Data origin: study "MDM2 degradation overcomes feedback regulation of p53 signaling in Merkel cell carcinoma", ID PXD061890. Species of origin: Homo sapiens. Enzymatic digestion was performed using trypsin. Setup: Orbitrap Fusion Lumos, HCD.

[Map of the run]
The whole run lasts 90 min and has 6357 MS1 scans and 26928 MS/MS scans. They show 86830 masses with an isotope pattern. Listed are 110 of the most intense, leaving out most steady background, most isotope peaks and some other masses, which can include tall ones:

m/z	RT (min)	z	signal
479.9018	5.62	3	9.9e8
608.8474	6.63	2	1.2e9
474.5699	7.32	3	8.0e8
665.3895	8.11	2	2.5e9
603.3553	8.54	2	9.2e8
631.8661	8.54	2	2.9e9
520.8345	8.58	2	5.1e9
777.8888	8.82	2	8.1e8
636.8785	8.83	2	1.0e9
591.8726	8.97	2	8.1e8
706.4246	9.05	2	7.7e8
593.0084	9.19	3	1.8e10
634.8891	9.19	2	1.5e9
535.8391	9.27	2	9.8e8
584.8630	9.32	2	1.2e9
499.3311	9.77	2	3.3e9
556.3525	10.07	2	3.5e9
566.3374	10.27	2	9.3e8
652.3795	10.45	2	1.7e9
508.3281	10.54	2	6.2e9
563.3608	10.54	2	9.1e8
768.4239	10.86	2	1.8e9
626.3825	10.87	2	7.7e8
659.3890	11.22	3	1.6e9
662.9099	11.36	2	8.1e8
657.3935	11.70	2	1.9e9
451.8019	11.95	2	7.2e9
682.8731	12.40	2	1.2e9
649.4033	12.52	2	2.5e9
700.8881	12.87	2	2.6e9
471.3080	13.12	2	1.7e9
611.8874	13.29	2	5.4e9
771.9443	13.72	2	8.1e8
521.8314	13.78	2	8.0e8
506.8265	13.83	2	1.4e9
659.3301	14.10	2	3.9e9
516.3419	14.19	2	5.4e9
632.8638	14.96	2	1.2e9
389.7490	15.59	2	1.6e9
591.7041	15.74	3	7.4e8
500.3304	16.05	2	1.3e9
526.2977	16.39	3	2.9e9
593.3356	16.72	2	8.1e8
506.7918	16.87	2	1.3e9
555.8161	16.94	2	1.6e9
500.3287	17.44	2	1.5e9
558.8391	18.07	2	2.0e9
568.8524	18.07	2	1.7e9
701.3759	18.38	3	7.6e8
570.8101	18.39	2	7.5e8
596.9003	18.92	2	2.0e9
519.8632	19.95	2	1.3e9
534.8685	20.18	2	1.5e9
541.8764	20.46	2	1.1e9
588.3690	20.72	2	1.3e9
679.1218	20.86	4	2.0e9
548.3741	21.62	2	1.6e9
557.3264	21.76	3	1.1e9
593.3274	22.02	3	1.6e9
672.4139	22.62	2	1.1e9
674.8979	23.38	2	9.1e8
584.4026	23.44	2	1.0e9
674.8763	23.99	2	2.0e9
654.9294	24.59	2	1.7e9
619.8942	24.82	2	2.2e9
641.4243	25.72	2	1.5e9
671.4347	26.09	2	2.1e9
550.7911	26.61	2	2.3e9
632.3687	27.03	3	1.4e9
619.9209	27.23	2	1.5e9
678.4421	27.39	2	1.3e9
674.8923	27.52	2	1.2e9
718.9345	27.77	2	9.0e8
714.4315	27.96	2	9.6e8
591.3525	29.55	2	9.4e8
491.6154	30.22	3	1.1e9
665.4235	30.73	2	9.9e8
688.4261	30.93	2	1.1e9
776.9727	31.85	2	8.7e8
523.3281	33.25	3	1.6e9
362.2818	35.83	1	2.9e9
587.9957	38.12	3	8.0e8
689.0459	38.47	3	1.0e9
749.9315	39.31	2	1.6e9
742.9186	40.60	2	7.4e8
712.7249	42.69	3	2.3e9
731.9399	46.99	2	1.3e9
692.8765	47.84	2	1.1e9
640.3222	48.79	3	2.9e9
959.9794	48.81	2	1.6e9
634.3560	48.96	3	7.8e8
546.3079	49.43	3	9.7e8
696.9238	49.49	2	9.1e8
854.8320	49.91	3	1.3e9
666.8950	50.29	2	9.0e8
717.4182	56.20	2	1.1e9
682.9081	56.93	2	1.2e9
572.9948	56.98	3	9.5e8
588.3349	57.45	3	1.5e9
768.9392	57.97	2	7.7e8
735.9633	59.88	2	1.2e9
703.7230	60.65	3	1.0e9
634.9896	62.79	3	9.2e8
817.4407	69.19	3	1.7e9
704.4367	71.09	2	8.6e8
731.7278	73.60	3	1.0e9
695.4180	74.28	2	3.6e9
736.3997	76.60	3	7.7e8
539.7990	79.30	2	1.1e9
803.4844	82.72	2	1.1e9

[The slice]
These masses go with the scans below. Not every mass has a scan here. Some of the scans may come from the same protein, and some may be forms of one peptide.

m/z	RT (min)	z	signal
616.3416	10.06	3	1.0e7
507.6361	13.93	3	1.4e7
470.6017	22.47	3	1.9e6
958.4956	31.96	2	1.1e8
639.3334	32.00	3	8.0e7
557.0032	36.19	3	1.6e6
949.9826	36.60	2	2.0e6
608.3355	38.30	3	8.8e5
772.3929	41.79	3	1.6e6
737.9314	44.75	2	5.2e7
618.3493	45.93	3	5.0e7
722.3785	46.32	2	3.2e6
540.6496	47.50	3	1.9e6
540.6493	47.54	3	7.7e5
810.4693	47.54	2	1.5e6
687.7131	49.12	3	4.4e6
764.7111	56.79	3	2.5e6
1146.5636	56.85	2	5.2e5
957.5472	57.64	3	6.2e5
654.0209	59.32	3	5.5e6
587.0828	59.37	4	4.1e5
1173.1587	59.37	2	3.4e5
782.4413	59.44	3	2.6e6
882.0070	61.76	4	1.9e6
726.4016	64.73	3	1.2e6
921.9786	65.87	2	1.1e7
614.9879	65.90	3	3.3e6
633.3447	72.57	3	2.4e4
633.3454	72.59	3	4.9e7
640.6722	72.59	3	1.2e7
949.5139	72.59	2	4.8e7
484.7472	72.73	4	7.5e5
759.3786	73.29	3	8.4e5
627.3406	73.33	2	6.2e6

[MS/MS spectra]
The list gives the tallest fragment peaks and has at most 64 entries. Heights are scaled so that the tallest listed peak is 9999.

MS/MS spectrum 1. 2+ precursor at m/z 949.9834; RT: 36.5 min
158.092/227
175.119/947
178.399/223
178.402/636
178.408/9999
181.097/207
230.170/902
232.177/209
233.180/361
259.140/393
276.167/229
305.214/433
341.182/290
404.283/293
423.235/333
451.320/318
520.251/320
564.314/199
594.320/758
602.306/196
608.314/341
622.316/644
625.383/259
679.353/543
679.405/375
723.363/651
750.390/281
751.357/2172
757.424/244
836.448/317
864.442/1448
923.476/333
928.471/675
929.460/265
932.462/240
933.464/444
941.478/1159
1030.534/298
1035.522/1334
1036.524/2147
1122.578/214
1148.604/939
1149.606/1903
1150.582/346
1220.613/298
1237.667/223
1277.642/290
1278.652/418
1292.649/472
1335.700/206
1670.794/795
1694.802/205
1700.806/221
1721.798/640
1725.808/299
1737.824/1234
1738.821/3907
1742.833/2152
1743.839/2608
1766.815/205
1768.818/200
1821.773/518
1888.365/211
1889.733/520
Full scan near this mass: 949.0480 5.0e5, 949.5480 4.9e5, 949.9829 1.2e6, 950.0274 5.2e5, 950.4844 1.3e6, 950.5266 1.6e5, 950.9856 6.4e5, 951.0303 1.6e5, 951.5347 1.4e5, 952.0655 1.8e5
Annotation:
m/z 175.119: y1
m/z 276.167: y2
m/z 423.235: y3
m/z 608.314: y5
m/z 679.353: y6
m/z 750.390: y7
m/z 1035.522: y10
m/z 1148.604: y11
m/z 1277.642: y12
m/z 622.316: b3
m/z 751.357: b4
m/z 864.442: b5
m/z 1220.613: b9
m/z 158.092: y1-NH3
m/z 259.140: y2-NH3
m/z 520.251: y4-NH3
m/z 933.464: b6-H2O
m/z 594.320: a3
m/z 723.363: a4
m/z 836.448: a5
m/z 341.182: int. PTAA
m/z 305.214: intact tag
m/z 1278.652: y12 iso1
Candidates, best first:
1. (tmtpro)-N(-nh3)GYELSPTAAANFTR	70%

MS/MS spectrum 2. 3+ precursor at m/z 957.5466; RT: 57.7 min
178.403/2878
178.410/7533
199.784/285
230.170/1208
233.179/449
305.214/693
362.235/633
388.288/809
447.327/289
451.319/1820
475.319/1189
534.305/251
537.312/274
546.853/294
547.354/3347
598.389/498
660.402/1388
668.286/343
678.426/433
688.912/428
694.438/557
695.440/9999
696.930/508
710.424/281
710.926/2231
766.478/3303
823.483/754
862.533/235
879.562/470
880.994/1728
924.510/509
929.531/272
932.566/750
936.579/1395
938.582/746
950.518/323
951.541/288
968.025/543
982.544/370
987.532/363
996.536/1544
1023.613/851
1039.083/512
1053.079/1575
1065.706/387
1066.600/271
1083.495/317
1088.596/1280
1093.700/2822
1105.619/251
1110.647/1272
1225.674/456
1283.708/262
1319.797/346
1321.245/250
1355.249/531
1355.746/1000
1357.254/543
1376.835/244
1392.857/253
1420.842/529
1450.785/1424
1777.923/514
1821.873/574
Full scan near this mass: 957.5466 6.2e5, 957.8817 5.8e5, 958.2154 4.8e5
Annotation:
m/z 451.319: y1
m/z 598.389: y2
m/z 695.440: y3
m/z 766.478: y4
m/z 879.562: y5
m/z 936.579: y6
m/z 1023.613: y7
m/z 1110.647: y8
m/z 1225.674: y9
m/z 1450.785: y11
m/z 1777.923: y14
m/z 1105.619: y15^2
m/z 362.235: b1
m/z 475.319: b2
m/z 1093.700: b4
m/z 547.354: b4^2
m/z 1319.797: b6
m/z 660.402: b6^2
m/z 1420.842: b7
m/z 710.926: b7^2
m/z 823.483: b9^2
m/z 880.994: b10^2
m/z 924.510: b11^2
m/z 968.025: b12^2
m/z 996.536: b13^2
m/z 1053.079: b14^2
m/z 1088.596: b15^2
m/z 862.533: y5-NH3
m/z 987.532: b13-H2O^2
m/z 447.327: a2
m/z 1065.706: a4
m/z 1392.857: a7
m/z 951.541: parent-H2O^3
m/z 668.286: int. PETPQD
m/z 305.214: intact tag
Candidates, best first:
1. (tmtpro)-GIWK(tmtpro)PETPQDSSGLAPFK(tmtpro)	99%

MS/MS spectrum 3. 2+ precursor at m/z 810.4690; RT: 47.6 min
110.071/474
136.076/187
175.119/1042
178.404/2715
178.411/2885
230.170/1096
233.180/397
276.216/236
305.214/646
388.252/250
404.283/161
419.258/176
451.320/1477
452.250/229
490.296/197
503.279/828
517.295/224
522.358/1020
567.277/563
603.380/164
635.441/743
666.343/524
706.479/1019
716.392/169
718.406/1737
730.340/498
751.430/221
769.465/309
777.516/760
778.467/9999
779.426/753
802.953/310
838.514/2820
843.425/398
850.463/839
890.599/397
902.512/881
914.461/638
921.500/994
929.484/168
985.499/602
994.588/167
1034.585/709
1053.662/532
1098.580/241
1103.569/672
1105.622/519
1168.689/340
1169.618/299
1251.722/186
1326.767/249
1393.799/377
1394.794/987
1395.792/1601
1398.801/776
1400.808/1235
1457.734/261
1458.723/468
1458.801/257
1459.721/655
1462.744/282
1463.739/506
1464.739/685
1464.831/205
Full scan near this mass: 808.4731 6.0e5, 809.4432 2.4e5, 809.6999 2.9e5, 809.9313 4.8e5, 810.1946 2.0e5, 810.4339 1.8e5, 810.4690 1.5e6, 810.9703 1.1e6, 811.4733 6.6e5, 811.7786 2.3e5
Annotation:
m/z 451.320: y1
m/z 522.358: y2
m/z 635.441: y3
m/z 706.479: y4
m/z 777.516: y5
m/z 890.599: y6
m/z 1053.662: y7
m/z 1168.689: y8
m/z 452.250: b1
m/z 567.277: b2
m/z 730.340: b3
m/z 843.425: b4
m/z 914.461: b5
m/z 985.499: b6
m/z 1098.580: b7
m/z 1169.618: b8
m/z 503.279: b2-CH4SO
m/z 666.343: b3-CH4SO
m/z 779.426: b4-CH4SO
m/z 850.463: b5-CH4SO
m/z 921.500: b6-CH4SO
m/z 1034.585: b7-CH4SO
m/z 1105.622: b8-CH4SO
m/z 778.467: parent-CH4SO^2
m/z 136.076: immonium Y
m/z 305.214: intact tag
Candidates, best first:
1. (tmtpro)-M(ox)DYLAALAK(tmtpro)	99%

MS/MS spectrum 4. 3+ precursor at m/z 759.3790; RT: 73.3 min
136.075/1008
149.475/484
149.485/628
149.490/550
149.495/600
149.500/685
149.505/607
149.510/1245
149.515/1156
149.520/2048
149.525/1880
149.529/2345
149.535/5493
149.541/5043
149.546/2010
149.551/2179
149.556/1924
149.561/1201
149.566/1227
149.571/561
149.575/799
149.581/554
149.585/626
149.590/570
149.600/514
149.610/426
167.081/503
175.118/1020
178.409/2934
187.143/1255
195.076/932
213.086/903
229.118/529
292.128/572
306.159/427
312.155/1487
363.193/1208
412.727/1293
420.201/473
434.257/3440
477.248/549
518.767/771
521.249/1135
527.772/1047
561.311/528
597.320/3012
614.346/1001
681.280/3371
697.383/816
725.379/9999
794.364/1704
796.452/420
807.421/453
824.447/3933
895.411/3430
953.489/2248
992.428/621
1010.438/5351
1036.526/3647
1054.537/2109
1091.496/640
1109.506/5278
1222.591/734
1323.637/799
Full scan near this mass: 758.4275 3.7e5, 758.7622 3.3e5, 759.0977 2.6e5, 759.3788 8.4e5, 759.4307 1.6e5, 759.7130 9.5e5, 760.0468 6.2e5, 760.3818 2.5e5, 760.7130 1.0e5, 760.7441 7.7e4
Annotation:
m/z 175.118: y1
m/z 306.159: y2
m/z 420.201: y3
m/z 521.249: y4
m/z 681.280: y5
m/z 794.364: y6
m/z 895.411: y7
m/z 1010.438: y8
m/z 1109.506: y9
m/z 1222.591: y10
m/z 1323.637: y11
m/z 434.257: b1
m/z 597.320: b2
m/z 725.379: b3
m/z 824.447: b4
m/z 953.489: b5
m/z 1054.537: b6
m/z 992.428: y8-H2O
m/z 1091.496: y9-H2O
m/z 807.421: b4-NH3
m/z 1036.526: b6-H2O
m/z 697.383: a3
m/z 796.452: a4
m/z 229.118: int. VE
m/z 292.128: int. YQ
m/z 136.075: immonium Y
Candidates, best first:
1. (tmtpro)-EYQVETIVDTLC(cam)TNMR	99%

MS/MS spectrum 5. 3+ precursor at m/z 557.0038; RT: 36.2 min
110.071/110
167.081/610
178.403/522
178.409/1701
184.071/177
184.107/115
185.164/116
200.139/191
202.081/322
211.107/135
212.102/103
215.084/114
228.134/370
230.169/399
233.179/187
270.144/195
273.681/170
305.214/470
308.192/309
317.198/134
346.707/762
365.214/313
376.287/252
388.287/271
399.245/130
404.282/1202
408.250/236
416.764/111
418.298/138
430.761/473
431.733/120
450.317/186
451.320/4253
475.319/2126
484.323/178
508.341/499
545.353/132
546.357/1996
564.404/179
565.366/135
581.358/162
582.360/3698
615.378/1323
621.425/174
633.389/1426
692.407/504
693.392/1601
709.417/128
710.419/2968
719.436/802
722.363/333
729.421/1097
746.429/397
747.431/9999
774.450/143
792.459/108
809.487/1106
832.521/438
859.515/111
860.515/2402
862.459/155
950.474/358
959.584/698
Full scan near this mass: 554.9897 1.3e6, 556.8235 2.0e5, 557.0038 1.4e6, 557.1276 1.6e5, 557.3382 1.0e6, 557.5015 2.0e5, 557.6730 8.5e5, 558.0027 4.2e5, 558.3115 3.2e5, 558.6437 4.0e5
Annotation:
m/z 451.320: y1
m/z 582.360: y2
m/z 710.419: y3
m/z 809.487: y4
m/z 404.282: b1
m/z 475.319: b2
m/z 546.357: b3
m/z 633.389: b4
m/z 747.431: b5
m/z 860.515: b6
m/z 959.584: b7
m/z 692.407: y3-H2O
m/z 693.392: y3-NH3
m/z 792.459: y4-NH3
m/z 615.378: b4-H2O
m/z 729.421: b5-H2O
m/z 376.287: a1
m/z 719.436: a5
m/z 832.521: a6
m/z 184.071: int. SN-H2O
m/z 200.139: int. NI-CO
m/z 202.081: int. SN
m/z 228.134: int. NI
m/z 305.214: intact tag
Candidates, best first:
1. (tmtpro)-VAASNIVQMK(tmtpro)	99%

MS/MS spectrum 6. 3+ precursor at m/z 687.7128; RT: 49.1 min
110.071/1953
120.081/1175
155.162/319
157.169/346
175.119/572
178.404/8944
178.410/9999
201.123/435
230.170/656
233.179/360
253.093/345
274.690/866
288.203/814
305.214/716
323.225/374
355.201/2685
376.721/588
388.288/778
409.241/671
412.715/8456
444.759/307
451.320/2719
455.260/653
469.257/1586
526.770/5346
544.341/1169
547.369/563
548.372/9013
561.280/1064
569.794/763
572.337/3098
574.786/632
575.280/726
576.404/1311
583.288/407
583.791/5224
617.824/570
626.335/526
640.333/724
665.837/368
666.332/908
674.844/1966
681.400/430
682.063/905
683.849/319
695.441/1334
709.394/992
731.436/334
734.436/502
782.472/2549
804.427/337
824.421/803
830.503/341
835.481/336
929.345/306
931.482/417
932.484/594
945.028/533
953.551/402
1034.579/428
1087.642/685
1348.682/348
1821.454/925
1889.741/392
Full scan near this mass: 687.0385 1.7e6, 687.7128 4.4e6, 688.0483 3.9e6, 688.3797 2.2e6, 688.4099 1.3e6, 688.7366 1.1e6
Annotation:
m/z 451.320: y1
m/z 548.372: y2
m/z 274.690: y2^2
m/z 695.441: y3
m/z 782.472: y4
m/z 572.337: b3
m/z 709.394: b4
m/z 355.201: b4^2
m/z 824.421: b5
m/z 412.715: b5^2
m/z 469.257: b6^2
m/z 526.770: b7^2
m/z 583.791: b8^2
m/z 640.333: b9^2
m/z 683.849: b10^2
m/z 574.786: b8-H2O^2
m/z 575.280: b8-NH3^2
m/z 1348.682: b10-H2O
m/z 674.844: b10-H2O^2
m/z 544.341: a3
m/z 681.400: a4
m/z 201.123: int. IS
m/z 253.093: int. HD
m/z 110.071: immonium H
m/z 120.081: immonium F
m/z 305.214: intact tag
Candidates, best first:
1. (tmtpro)-N(-nh3)GIHDLDNISFPK(tmtpro)	70%

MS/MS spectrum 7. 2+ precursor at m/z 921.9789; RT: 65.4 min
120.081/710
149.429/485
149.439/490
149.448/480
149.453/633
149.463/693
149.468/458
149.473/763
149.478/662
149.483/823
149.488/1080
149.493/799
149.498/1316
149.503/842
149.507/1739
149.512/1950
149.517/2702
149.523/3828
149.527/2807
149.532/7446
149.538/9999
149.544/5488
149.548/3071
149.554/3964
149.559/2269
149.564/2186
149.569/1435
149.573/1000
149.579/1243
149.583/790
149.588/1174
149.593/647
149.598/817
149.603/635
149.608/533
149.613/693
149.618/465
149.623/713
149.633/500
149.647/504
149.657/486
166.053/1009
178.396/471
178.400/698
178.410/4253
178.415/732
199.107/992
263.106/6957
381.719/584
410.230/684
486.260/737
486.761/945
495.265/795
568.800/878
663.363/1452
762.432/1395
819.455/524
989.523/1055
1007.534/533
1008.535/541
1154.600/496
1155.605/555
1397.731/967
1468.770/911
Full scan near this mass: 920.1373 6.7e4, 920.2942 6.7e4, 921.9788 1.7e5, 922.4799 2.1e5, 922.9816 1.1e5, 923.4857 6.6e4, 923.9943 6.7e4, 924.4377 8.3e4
Annotation:
m/z 166.053: y1
m/z 263.106: y2
m/z 663.363: b4
m/z 762.432: b5
m/z 819.455: b6
m/z 1007.534: b8
m/z 1154.600: b9
m/z 199.107: y2-CH4SO
m/z 989.523: b8-H2O
m/z 120.081: immonium F
m/z 1008.535: b8 iso1
m/z 1155.605: b9 iso1
Candidates, best first:
1. (tmtpro)-GTEAVGSTFLEAIPM(ox)	85%

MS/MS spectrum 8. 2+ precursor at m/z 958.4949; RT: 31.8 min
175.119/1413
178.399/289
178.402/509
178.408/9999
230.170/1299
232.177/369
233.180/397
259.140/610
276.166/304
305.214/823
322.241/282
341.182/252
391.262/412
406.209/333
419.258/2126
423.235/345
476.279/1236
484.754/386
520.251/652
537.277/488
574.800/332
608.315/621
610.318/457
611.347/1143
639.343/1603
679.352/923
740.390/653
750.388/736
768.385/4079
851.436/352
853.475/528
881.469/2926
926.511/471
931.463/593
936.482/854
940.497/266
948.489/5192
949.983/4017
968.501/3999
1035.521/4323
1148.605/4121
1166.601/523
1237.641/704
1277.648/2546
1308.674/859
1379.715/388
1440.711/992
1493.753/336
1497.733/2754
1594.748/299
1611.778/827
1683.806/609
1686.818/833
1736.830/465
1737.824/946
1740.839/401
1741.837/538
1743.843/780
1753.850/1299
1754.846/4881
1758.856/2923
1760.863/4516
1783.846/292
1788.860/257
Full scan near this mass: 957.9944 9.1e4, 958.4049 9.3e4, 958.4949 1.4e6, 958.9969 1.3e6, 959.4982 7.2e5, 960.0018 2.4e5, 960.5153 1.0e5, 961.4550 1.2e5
Annotation:
m/z 175.119: y1
m/z 276.166: y2
m/z 423.235: y3
m/z 537.277: y4
m/z 608.315: y5
m/z 679.352: y6
m/z 750.388: y7
m/z 851.436: y8
m/z 948.489: y9
m/z 1035.521: y10
m/z 1148.605: y11
m/z 1277.648: y12
m/z 1440.711: y13
m/z 1497.733: y14
m/z 419.258: b1
m/z 476.279: b2
m/z 639.343: b3
m/z 768.385: b4
m/z 881.469: b5
m/z 968.501: b6
m/z 1166.601: b8
m/z 1237.641: b9
m/z 1308.674: b10
m/z 1379.715: b11
m/z 1493.753: b12
m/z 259.140: y2-NH3
m/z 406.209: y3-NH3
m/z 520.251: y4-NH3
m/z 931.463: y9-NH3
m/z 391.262: a1
m/z 611.347: a3
m/z 740.390: a4
m/z 853.475: a5
m/z 949.983: parent-NH3^2
m/z 341.182: int. PTAA
m/z 305.214: intact tag
Candidates, best first:
1. (tmtpro)-NGYELSPTAAANFTR	99%

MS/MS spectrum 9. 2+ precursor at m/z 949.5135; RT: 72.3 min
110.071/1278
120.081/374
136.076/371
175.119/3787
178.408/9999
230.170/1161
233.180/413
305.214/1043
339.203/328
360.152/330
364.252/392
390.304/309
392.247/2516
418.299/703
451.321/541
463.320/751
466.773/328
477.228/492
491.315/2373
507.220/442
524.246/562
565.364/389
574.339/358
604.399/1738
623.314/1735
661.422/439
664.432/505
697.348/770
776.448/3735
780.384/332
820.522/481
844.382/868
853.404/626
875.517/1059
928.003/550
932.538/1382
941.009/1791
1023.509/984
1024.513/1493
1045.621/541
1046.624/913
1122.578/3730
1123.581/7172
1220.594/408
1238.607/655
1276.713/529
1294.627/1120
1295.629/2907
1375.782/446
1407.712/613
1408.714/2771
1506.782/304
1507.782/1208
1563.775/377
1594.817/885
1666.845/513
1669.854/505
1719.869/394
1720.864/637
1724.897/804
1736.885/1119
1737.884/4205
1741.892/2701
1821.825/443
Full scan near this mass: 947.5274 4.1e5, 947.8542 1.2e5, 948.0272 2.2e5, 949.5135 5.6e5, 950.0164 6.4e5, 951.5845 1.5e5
Annotation:
m/z 175.119: y1
m/z 524.246: y4
m/z 623.314: y5
m/z 853.404: y7
m/z 1023.509: y9
m/z 1122.578: y10
m/z 1294.627: y12
m/z 1407.712: y13
m/z 1506.782: y14
m/z 392.247: b1
m/z 491.315: b2
m/z 604.399: b3
m/z 661.422: b4
m/z 776.448: b5
m/z 875.517: b6
m/z 932.538: b7
m/z 1045.621: b8
m/z 360.152: y3-NH3
m/z 507.220: y4-NH3
m/z 364.252: a1
m/z 463.320: a2
m/z 941.009: parent-NH3^2
m/z 120.081: immonium F
m/z 305.214: intact tag
Candidates, best first:
1. (tmtpro)-SVLGDVGITEVFSDR	99%

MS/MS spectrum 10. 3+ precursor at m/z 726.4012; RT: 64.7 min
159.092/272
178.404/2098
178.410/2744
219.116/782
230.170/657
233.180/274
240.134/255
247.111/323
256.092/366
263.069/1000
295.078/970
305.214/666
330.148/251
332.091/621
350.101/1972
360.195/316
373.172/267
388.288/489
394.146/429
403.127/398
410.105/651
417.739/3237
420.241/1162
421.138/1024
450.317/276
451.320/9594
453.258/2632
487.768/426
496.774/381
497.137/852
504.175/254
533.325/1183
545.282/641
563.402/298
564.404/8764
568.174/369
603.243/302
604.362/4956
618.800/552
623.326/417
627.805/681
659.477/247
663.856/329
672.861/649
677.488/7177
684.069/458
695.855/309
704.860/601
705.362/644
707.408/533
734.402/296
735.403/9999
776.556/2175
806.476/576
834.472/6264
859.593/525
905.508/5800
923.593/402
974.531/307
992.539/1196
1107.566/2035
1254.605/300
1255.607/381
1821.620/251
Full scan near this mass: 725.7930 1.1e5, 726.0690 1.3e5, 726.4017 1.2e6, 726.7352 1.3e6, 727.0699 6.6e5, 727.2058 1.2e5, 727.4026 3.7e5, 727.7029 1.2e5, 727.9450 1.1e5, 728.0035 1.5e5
Annotation:
m/z 451.320: y1
m/z 564.404: y2
m/z 677.488: y3
m/z 776.556: y4
m/z 923.593: y5
m/z 420.241: b1
m/z 533.325: b2
m/z 604.362: b3
m/z 735.403: b4
m/z 834.472: b5
m/z 905.508: b6
m/z 992.539: b7
m/z 1107.566: b8
m/z 1254.605: b9
m/z 659.477: y3-H2O
m/z 859.593: y5-CH4SO
m/z 663.856: y9-NH3^2
m/z 974.531: b7-H2O
m/z 707.408: a4
m/z 806.476: a5
m/z 219.116: int. M(ox)V-CO
m/z 247.111: int. M(ox)V
m/z 263.069: int. DM(ox)
m/z 295.078: int. M(ox)M(ox)
m/z 332.091: int. SDM(ox)-H2O
m/z 350.101: int. SDM(ox)
m/z 360.195: int. M(ox)VL
m/z 373.172: int. VASD
m/z 394.146: int. M(ox)M(ox)V
m/z 410.105: int. DM(ox)M(ox)
m/z 421.138: int. ASDM(ox)
m/z 497.137: int. SDM(ox)M(ox)
m/z 305.214: intact tag
m/z 1255.607: b9 iso1
Candidates, best first:
1. (tmtpro)-DLAMVASDM(ox)M(ox)VLLK(tmtpro)	99%

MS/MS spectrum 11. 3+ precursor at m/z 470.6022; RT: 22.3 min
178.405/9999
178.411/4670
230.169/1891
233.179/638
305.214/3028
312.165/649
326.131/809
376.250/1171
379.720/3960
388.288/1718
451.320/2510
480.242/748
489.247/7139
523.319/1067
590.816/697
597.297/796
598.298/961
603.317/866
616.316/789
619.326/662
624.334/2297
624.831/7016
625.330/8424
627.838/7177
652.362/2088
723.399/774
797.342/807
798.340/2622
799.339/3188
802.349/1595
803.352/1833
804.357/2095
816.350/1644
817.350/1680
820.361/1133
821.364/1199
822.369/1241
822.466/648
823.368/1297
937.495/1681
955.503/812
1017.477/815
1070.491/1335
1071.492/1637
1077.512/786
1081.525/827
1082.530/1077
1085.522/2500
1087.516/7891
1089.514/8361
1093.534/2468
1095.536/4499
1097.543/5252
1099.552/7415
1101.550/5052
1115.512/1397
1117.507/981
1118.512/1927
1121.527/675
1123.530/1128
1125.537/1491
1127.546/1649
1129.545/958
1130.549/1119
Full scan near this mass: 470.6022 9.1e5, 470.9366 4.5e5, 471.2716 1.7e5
Annotation: no ion series assigned
Candidates, best first: unknown

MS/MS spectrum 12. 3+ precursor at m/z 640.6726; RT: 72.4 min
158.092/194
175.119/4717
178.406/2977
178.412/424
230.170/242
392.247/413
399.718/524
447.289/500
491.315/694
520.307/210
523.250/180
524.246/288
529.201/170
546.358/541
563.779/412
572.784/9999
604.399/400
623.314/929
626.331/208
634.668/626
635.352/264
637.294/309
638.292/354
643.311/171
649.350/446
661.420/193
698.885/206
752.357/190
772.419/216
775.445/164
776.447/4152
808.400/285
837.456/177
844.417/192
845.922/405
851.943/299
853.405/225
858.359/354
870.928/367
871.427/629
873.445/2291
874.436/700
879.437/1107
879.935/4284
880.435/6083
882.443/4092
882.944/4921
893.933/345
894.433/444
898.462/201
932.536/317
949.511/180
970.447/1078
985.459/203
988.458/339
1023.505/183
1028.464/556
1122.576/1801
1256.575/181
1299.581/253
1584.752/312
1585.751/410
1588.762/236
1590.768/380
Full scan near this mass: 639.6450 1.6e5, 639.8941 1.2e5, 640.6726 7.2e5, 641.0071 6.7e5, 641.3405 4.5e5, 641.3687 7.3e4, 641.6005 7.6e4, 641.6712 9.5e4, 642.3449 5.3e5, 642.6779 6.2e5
Annotation: no ion series assigned
Candidates, best first: no peptide assigned

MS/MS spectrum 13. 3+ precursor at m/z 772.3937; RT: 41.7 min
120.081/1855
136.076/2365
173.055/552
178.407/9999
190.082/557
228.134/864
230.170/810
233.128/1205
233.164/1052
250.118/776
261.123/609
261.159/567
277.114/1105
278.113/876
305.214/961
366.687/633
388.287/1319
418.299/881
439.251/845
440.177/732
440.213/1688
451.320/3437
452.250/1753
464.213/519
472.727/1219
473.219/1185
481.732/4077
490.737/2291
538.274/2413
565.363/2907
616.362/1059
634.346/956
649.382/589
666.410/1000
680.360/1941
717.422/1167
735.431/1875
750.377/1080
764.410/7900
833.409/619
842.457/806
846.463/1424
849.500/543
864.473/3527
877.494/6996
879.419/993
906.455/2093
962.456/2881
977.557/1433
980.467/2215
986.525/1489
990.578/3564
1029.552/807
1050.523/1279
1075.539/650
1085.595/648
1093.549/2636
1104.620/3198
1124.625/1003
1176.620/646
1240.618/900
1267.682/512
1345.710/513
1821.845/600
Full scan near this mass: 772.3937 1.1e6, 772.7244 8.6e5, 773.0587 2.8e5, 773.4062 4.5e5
Annotation:
m/z 717.422: y7
m/z 1050.523: y10
m/z 452.250: b1
m/z 680.360: b3
m/z 906.455: b5
m/z 986.525: y10-CH4SO
m/z 1085.595: y11-CH4SO
m/z 1345.710: y13-CH4SO
m/z 616.362: b3-CH4SO
m/z 842.457: b5-CH4SO
m/z 136.076: immonium Y
m/z 305.214: intact tag
Candidates, best first:
1. (tmtpro)-M(ox)LDPEPYVGEM(ox)SAVTLAR	90%

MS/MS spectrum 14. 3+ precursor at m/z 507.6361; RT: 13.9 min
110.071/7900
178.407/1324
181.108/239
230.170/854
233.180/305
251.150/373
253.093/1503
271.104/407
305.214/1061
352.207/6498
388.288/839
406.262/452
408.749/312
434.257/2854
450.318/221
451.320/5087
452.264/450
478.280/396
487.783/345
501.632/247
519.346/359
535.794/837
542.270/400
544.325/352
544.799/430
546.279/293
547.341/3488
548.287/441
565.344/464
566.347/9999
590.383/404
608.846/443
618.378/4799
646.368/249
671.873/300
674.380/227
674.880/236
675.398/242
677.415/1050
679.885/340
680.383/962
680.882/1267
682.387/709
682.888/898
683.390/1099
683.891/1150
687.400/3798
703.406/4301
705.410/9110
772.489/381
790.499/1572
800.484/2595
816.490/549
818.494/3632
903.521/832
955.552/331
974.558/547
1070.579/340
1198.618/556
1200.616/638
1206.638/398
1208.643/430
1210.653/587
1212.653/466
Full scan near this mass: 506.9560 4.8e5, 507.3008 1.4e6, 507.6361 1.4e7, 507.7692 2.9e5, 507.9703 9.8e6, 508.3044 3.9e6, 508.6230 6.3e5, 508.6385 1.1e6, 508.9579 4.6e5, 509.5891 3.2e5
Annotation:
m/z 451.320: y1
m/z 566.347: y2
m/z 703.406: y3
m/z 352.207: y3^2
m/z 816.490: y4
m/z 408.749: y4^2
m/z 903.521: y5
m/z 452.264: y5^2
m/z 974.558: y6
m/z 487.783: y6^2
m/z 544.325: y7^2
m/z 434.257: b1
m/z 547.341: b2
m/z 618.378: b3
m/z 705.410: b4
m/z 818.494: b5
m/z 955.552: b6
m/z 478.280: b6^2
m/z 1070.579: b7
m/z 535.794: b7^2
m/z 687.400: b4-H2O
m/z 800.484: b5-H2O
m/z 406.262: a1
m/z 519.346: a2
m/z 590.383: a3
m/z 677.415: a4
m/z 790.499: a5
m/z 501.632: parent-H2O^3
m/z 251.150: int. LH
m/z 253.093: int. HD
m/z 110.071: immonium H
m/z 305.214: intact tag
Candidates, best first:
1. (tmtpro)-ELASLHDK(tmtpro)	99%

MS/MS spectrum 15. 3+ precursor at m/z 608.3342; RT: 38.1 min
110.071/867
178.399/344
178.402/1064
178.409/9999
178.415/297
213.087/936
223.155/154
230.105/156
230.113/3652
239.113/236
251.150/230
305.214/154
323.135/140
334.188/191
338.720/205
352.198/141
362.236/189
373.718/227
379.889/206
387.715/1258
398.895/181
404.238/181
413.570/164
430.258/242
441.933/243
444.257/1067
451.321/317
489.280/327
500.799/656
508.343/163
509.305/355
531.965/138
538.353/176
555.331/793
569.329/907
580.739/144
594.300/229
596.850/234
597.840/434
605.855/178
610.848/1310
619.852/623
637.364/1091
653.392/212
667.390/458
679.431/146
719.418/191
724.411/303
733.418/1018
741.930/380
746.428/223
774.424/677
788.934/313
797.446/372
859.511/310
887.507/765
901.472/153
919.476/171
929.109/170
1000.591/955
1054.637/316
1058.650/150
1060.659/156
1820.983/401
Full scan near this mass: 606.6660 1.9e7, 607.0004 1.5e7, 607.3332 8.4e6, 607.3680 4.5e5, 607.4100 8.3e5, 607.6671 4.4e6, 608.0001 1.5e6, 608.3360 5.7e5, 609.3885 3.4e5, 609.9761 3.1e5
Annotation:
m/z 230.113: y2
m/z 362.236: b1
m/z 509.305: b2
m/z 637.364: b3
m/z 774.424: b4
m/z 387.715: b4^2
m/z 887.507: b5
m/z 444.257: b5^2
m/z 1000.591: b6
m/z 500.799: b6^2
m/z 569.329: b7^2
m/z 619.852: b8^2
m/z 733.418: b10^2
m/z 797.446: b11^2
m/z 213.087: y2-NH3
m/z 610.848: b8-H2O^2
m/z 667.390: b9-H2O^2
m/z 724.411: b10-H2O^2
m/z 788.934: b11-NH3^2
m/z 746.428: a4
m/z 859.511: a5
m/z 223.155: int. HL-CO
m/z 239.113: int. HT
m/z 251.150: int. HL
m/z 334.188: int. LHT-H2O
m/z 352.198: int. LHT
m/z 110.071: immonium H
m/z 305.214: intact tag
Candidates, best first:
1. (tmtpro)-GFQHLLHTLNQPN	99%

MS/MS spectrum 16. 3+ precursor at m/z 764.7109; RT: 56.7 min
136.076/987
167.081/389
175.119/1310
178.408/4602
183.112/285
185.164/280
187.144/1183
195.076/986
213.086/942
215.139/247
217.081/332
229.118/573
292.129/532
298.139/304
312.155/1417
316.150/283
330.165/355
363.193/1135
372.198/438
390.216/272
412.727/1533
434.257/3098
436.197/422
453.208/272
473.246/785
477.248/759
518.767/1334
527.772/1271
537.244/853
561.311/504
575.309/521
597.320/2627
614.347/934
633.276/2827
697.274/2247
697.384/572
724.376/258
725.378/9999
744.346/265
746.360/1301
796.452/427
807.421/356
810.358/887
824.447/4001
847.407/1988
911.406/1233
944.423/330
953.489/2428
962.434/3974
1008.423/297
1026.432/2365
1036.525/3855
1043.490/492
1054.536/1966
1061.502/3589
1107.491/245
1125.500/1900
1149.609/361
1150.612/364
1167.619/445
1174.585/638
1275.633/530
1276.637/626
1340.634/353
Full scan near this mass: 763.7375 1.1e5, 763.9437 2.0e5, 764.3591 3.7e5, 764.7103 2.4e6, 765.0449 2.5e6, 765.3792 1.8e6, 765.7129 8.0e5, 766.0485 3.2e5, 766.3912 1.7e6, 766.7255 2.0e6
Against scan 4, the neutral mass is about 16.00 Da heavier. The peaks in common include scan 4's b1, b2, b3, b4, b5, b6 and y1. Moved by the same mass: that scan's y3 to 436.197, y4 to 537.244, y5 to 697.274, y6 to 810.358, y7 to 911.406.
Annotation:
m/z 175.119: y1
m/z 436.197: y3
m/z 537.244: y4
m/z 697.274: y5
m/z 810.358: y6
m/z 911.406: y7
m/z 1026.432: y8
m/z 1125.500: y9
m/z 434.257: b1
m/z 597.320: b2
m/z 725.378: b3
m/z 824.447: b4
m/z 953.489: b5
m/z 1054.536: b6
m/z 1167.619: b7
m/z 372.198: y3-CH4SO
m/z 473.246: y4-CH4SO
m/z 633.276: y5-CH4SO
m/z 746.360: y6-CH4SO
m/z 847.407: y7-CH4SO
m/z 962.434: y8-CH4SO
m/z 1008.423: y8-H2O
m/z 1061.502: y9-CH4SO
m/z 1107.491: y9-H2O
m/z 1174.585: y10-CH4SO
m/z 1275.633: y11-CH4SO
m/z 807.421: b4-NH3
m/z 1036.525: b6-H2O
m/z 1149.609: b7-H2O
m/z 697.384: a3
m/z 796.452: a4
m/z 187.144: int. TI-CO
m/z 215.139: int. TI
m/z 217.081: int. DT
m/z 229.118: int. VE
m/z 292.129: int. YQ
m/z 298.139: int. VDT-H2O
m/z 312.155: int. VET-H2O
m/z 316.150: int. VDT
m/z 330.165: int. VET
m/z 136.076: immonium Y
m/z 1150.612: b7-H2O iso1
m/z 1276.637: y11-CH4SO iso1
Candidates, best first:
1. (tmtpro)-EYQVETIVDTLC(cam)TNM(ox)R	99%

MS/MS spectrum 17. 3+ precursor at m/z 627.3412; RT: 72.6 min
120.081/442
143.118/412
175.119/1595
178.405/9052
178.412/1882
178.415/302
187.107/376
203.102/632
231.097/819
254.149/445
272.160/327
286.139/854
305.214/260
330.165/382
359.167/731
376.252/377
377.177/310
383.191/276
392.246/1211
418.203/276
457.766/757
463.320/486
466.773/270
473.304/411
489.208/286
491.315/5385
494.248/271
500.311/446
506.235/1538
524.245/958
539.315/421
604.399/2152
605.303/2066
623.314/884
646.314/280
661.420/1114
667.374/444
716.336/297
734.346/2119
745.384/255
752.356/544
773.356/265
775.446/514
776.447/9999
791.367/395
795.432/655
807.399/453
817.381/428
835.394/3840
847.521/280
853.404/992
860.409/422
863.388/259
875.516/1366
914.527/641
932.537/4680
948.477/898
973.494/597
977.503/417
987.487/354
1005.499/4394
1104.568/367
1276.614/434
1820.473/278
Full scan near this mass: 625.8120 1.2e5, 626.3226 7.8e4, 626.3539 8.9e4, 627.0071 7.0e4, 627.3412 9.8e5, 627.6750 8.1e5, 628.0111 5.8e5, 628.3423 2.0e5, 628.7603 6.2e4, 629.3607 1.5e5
Annotation: no ion series assigned
Candidates, best first: none found

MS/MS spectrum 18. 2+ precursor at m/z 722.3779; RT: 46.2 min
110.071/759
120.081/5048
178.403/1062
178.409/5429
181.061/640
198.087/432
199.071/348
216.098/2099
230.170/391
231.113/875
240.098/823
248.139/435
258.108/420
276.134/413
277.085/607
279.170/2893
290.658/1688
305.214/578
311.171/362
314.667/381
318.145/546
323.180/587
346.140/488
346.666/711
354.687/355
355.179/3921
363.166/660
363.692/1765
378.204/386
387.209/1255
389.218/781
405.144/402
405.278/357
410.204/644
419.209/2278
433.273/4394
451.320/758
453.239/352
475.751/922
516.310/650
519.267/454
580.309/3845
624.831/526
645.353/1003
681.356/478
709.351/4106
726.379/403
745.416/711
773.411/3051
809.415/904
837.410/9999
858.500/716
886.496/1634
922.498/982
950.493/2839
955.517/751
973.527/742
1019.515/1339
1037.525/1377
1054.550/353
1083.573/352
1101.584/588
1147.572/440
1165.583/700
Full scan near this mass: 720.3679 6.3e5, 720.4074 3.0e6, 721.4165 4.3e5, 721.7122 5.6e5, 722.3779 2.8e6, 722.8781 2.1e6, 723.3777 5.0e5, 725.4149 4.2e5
Annotation:
m/z 279.170: y2
m/z 433.273: b1
m/z 580.309: b2
m/z 709.351: b3
m/z 837.410: b4
m/z 950.493: b5
m/z 1037.525: b6
m/z 1165.583: b7
m/z 389.218: y3-H2O
m/z 516.310: b2-CH4SO
m/z 645.353: b3-CH4SO
m/z 773.411: b4-CH4SO
m/z 886.496: b5-CH4SO
m/z 973.527: b6-CH4SO
m/z 1019.515: b6-H2O
m/z 1101.584: b7-CH4SO
m/z 1147.572: b7-H2O
m/z 405.278: a1
m/z 681.356: a3
m/z 809.415: a4
m/z 922.498: a5
m/z 198.087: int. SQ-H2O
m/z 216.098: int. SQ
m/z 240.098: int. EQ-H2O
m/z 248.139: int. QF-CO
m/z 258.108: int. EQ
m/z 276.134: int. QF
m/z 277.085: int. M(ox)E
m/z 363.166: int. SQF
m/z 405.144: int. M(ox)EQ
m/z 120.081: immonium F
m/z 305.214: intact tag
Candidates, best first:
1. (tmtpro)-QM(ox)EQISQFL	99%

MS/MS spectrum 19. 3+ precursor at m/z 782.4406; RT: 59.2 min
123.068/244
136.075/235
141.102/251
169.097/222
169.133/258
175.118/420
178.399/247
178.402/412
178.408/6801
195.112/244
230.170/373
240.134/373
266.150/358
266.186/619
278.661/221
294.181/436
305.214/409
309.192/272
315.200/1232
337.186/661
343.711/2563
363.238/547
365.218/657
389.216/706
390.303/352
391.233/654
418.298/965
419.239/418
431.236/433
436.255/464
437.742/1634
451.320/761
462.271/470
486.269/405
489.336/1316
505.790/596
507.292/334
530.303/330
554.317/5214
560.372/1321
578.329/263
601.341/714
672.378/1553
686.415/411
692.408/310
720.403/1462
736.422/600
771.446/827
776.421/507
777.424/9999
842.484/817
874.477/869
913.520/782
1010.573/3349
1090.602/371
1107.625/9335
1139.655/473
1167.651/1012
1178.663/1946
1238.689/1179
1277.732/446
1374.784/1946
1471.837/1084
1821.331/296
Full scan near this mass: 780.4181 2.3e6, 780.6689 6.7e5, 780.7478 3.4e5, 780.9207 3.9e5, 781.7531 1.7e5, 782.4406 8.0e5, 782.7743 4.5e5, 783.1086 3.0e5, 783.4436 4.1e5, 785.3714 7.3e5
Annotation:
m/z 175.118: y1
m/z 431.236: y5
m/z 530.303: y6
m/z 601.341: y7
m/z 672.378: y8
m/z 771.446: y9
m/z 842.484: y10
m/z 913.520: y11
m/z 1010.573: y12
m/z 505.790: y12^2
m/z 1107.625: y13
m/z 554.317: y13^2
m/z 1178.663: y14
m/z 1277.732: y15
m/z 1374.784: y16
m/z 1471.837: y17
m/z 736.422: y17^2
m/z 418.298: b1
m/z 489.336: b2
m/z 560.372: b3
m/z 720.403: b4
m/z 777.424: b5
m/z 874.477: b6
m/z 1167.651: b9
m/z 1238.689: b10
m/z 1090.602: y13-NH3
m/z 390.303: a1
m/z 692.408: a4
m/z 1139.655: a9
m/z 141.102: int. AP-CO
m/z 169.097: int. AP
m/z 195.112: int. PP
m/z 240.134: int. PAA
m/z 266.150: int. APP
m/z 294.181: int. PPV
m/z 337.186: int. APPA
m/z 365.218: int. PPVA
m/z 391.233: int. PPPV
m/z 436.255: int. PPAAV
m/z 462.271: int. PPPVA
m/z 507.292: int. PPAAVA
m/z 305.214: intact tag
Candidates, best first:
1. (tmtpro)-LAAC(cam)GPPPVAPPAAVAAVAGGAR	99%

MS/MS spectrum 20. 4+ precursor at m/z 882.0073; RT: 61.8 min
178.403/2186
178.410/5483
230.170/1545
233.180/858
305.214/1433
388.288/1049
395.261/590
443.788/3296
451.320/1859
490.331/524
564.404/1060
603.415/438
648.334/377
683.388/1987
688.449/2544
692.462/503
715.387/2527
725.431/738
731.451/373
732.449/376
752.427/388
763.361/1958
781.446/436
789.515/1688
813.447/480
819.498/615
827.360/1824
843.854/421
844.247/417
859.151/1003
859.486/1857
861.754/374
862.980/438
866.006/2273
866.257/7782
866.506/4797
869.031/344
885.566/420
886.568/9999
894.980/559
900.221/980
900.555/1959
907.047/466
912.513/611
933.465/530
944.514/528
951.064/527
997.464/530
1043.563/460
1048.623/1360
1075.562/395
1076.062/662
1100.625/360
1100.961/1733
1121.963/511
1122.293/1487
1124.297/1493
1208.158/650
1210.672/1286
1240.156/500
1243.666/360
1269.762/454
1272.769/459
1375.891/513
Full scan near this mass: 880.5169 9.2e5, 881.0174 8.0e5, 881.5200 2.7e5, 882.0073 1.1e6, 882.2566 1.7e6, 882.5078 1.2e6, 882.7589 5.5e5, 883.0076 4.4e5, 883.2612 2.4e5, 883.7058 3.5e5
Annotation:
m/z 451.320: y1
m/z 564.404: y2
m/z 692.462: y3
m/z 789.515: y4
m/z 395.261: y4^2
m/z 886.568: y5
m/z 443.788: y5^2
m/z 1375.891: y7
m/z 688.449: y7^2
m/z 819.498: y9^2
m/z 869.031: y10^2
m/z 1048.623: y13^2
m/z 900.221: y16^3
m/z 827.360: b4
m/z 997.464: b6
m/z 715.387: b7^2
m/z 813.447: b9^2
m/z 894.980: b10^2
m/z 944.514: b11^2
m/z 1075.562: b13^2
m/z 648.334: b3-CH4SO
m/z 763.361: b4-CH4SO
m/z 933.465: b6-CH4SO
m/z 866.006: parent-CH4SO^4
m/z 603.415: int. GIK(tmtpro)
m/z 752.427: int. FDGK(tmtpro)
m/z 305.214: intact tag
m/z 866.257: parent-CH4SO^4 iso1
m/z 866.506: parent-CH4SO^4 iso2
m/z 900.555: y16^3 iso1
m/z 1076.062: b13^2 iso1
Candidates, best first:
1. (tmtpro)-M(ox)MEN(deam)GIK(tmtpro)PVYVFDGK(tmtpro)PPQLK(tmtpro)	55%
2. (tmtpro)-MM(ox)EN(deam)GIK(tmtpro)PVYVFDGK(tmtpro)PPQLK(tmtpro)	40%
The fragments leave the site open.

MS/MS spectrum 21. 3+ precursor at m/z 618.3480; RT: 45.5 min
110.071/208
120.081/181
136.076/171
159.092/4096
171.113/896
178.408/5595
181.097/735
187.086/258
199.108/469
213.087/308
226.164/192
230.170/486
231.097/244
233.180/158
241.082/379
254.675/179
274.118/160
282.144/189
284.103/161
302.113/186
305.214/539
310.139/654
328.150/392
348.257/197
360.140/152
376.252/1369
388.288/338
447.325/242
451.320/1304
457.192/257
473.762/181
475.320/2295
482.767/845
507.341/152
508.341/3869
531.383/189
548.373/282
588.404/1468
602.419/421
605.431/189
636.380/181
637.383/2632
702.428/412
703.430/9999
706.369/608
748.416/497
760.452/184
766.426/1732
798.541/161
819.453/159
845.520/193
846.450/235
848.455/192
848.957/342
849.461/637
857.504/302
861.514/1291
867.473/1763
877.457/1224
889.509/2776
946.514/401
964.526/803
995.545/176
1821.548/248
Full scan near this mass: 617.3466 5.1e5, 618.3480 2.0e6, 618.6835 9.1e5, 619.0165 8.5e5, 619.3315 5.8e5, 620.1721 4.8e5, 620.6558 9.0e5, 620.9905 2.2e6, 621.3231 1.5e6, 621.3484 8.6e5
Annotation:
m/z 451.320: y1
m/z 226.164: y1^2
m/z 508.341: y2
m/z 254.675: y2^2
m/z 637.383: y3
m/z 766.426: y4
m/z 867.473: y5
m/z 964.526: y6
m/z 482.767: y6^2
m/z 376.252: b1
m/z 475.320: b2
m/z 588.404: b3
m/z 703.430: b4
m/z 889.509: b5
m/z 748.416: y4-H2O
m/z 849.461: y5-H2O
m/z 946.514: y6-H2O
m/z 473.762: y6-H2O^2
m/z 348.257: a1
m/z 447.325: a2
m/z 861.514: a5
m/z 171.113: int. PT-CO
m/z 181.097: int. PT-H2O
m/z 199.108: int. PT
m/z 213.087: int. TE-H2O
m/z 231.097: int. TE
m/z 274.118: int. DW-CO
m/z 302.113: int. DW
m/z 310.139: int. PTE-H2O
m/z 328.150: int. PTE
m/z 360.140: int. TEE
m/z 457.192: int. PTEE
m/z 159.092: immonium W
m/z 305.214: intact tag
Candidates, best first:
1. (tmtpro)-AVIDWPTEEGK(tmtpro)	99%

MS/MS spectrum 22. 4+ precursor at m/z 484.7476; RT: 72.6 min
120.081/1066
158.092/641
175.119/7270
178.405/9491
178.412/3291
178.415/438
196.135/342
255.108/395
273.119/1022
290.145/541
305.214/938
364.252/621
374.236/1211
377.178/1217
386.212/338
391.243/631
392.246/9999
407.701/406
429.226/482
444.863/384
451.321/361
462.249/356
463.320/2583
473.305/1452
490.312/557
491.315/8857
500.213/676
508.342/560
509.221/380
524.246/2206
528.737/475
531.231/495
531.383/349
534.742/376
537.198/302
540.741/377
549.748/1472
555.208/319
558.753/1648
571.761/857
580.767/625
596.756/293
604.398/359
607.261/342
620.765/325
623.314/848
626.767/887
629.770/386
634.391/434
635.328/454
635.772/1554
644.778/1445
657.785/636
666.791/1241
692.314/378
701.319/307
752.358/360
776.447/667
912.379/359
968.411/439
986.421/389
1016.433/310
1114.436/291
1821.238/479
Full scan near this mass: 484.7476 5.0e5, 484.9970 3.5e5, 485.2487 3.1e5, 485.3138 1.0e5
Against scan 9, the neutral mass is about 37.95 Da heavier. The peaks in common include scan 9's b1, b2, b3, b5, y1, y4 and y5.
Annotation:
m/z 175.119: y1
m/z 290.145: y2
m/z 377.178: y3
m/z 524.246: y4
m/z 623.314: y5
m/z 531.231: y9^2
m/z 580.767: y10^2
m/z 666.791: y12^2
m/z 392.246: b1
m/z 491.315: b2
m/z 604.398: b3
m/z 776.447: b5
m/z 158.092: y1-NH3
m/z 273.119: y2-NH3
m/z 986.421: y8-H2O
m/z 571.761: y10-H2O^2
m/z 629.770: y11-NH3^2
m/z 657.785: y12-H2O^2
m/z 473.305: b2-H2O
m/z 364.252: a1
m/z 463.320: a2
m/z 120.081: immonium F
m/z 305.214: intact tag
Candidates, best first:
1. (tmtpro)-SVLGDVGITEVFSDR + a calcium ion in place of two protons (+37.947 Da) (site open)	90%

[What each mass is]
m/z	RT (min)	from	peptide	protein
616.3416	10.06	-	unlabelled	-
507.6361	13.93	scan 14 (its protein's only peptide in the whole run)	(tmtpro)-ELASLHDK(tmtpro)	STX16 (or a close relative) (rests on one peptide)
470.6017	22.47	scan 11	unlabelled	-
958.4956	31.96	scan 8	(tmtpro)-NGYELSPTAAANFTR	PSMB2
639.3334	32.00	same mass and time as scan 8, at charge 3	(tmtpro)-NGYELSPTAAANFTR	PSMB2
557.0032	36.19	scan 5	(tmtpro)-VAASNIVQMK(tmtpro)	PSMB2
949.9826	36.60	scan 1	(tmtpro)-N(-nh3)GYELSPTAAANFTR (uncertain)	PSMB2, if the peptide is right
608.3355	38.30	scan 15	(tmtpro)-GFQHLLHTLNQPN	SERPINA1 of Bos taurus, a contaminant
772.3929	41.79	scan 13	(tmtpro)-M(ox)LDPEPYVGEM(ox)SAVTLAR	CAND2
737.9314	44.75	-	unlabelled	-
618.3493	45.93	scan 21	(tmtpro)-AVIDWPTEEGK(tmtpro)	SCPEP1
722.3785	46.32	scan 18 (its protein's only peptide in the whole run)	(tmtpro)-QM(ox)EQISQFL	TAGLN2 (or a close relative) (rests on one peptide)
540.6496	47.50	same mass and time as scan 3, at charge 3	(tmtpro)-M(ox)DYLAALAK(tmtpro)	PSMB2
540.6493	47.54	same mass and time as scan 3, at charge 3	(tmtpro)-M(ox)DYLAALAK(tmtpro)	PSMB2
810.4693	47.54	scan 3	(tmtpro)-M(ox)DYLAALAK(tmtpro)	PSMB2
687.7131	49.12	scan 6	(tmtpro)-N(-nh3)GIHDLDNISFPK(tmtpro) (uncertain)	PSMB2, if the peptide is right
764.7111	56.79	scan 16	(tmtpro)-EYQVETIVDTLC(cam)TNM(ox)R	CAND2
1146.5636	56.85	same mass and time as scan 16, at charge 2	(tmtpro)-EYQVETIVDTLC(cam)TNM(ox)R	CAND2
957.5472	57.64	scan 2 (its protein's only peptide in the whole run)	(tmtpro)-GIWK(tmtpro)PETPQDSSGLAPFK(tmtpro)	WASHC2A (or a close relative) (rests on one peptide)
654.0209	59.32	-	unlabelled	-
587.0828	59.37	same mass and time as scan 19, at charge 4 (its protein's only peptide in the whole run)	(tmtpro)-LAAC(cam)GPPPVAPPAAVAAVAGGAR	IGFBP2 (rests on one peptide)
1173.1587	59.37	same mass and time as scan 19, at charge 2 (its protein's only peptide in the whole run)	(tmtpro)-LAAC(cam)GPPPVAPPAAVAAVAGGAR	IGFBP2 (rests on one peptide)
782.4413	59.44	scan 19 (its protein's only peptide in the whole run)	(tmtpro)-LAAC(cam)GPPPVAPPAAVAAVAGGAR	IGFBP2 (rests on one peptide)
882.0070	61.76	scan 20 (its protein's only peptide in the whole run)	(tmtpro)-M(ox)MEN(deam)GIK(tmtpro)PVYVFDGK(tmtpro)PPQLK(tmtpro) (site uncertain)	FEN1 (rests on one peptide)
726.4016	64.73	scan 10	(tmtpro)-DLAMVASDM(ox)M(ox)VLLK(tmtpro)	SCPEP1
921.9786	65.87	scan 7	(tmtpro)-GTEAVGSTFLEAIPM(ox)	SERPINA1 of Bos taurus, a contaminant
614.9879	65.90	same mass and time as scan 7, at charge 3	(tmtpro)-GTEAVGSTFLEAIPM(ox)	SERPINA1 of Bos taurus, a contaminant
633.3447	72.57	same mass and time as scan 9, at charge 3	(tmtpro)-SVLGDVGITEVFSDR	SERPINA1 of Bos taurus, a contaminant
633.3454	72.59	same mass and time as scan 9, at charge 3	(tmtpro)-SVLGDVGITEVFSDR	SERPINA1 of Bos taurus, a contaminant
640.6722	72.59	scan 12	unlabelled	-
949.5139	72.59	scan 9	(tmtpro)-SVLGDVGITEVFSDR	SERPINA1 of Bos taurus, a contaminant
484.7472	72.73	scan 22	(tmtpro)-SVLGDVGITEVFSDR with a calcium ion in place of two protons (+37.947 Da) (unlocalised)	SERPINA1 of Bos taurus, a contaminant
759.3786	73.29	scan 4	(tmtpro)-EYQVETIVDTLC(cam)TNMR	CAND2
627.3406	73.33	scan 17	unlabelled	-

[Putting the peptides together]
- Scans 3, 5 and 8: 3 peptides of Proteasome subunit beta type-2 (PSMB2, P49721). These scans cover residues 20-29, 71-85 and 118-126 of its 201 residues. Scans 1 and 6 may belong here too.
- Scans 4, 13 and 16: 2 peptides of Cullin-associated NEDD8-dissociated protein 2 (CAND2, O75155). These scans cover residues 81-96 and 560-577 of its 1236 residues.
- Scans 7, 9, 15 and 22: 3 peptides of Alpha-1-antiproteinase (SERPINA1, P34955, Bos taurus), a common contaminant. These scans cover residues 117-129, 323-337 and 366-380 of its 416 residues.
- Scans 10 and 21: 2 peptides of Retinoid-inducible serine carboxypeptidase (SCPEP1, Q9HB40). These scans cover residues 27-37 and 134-147 of its 452 residues.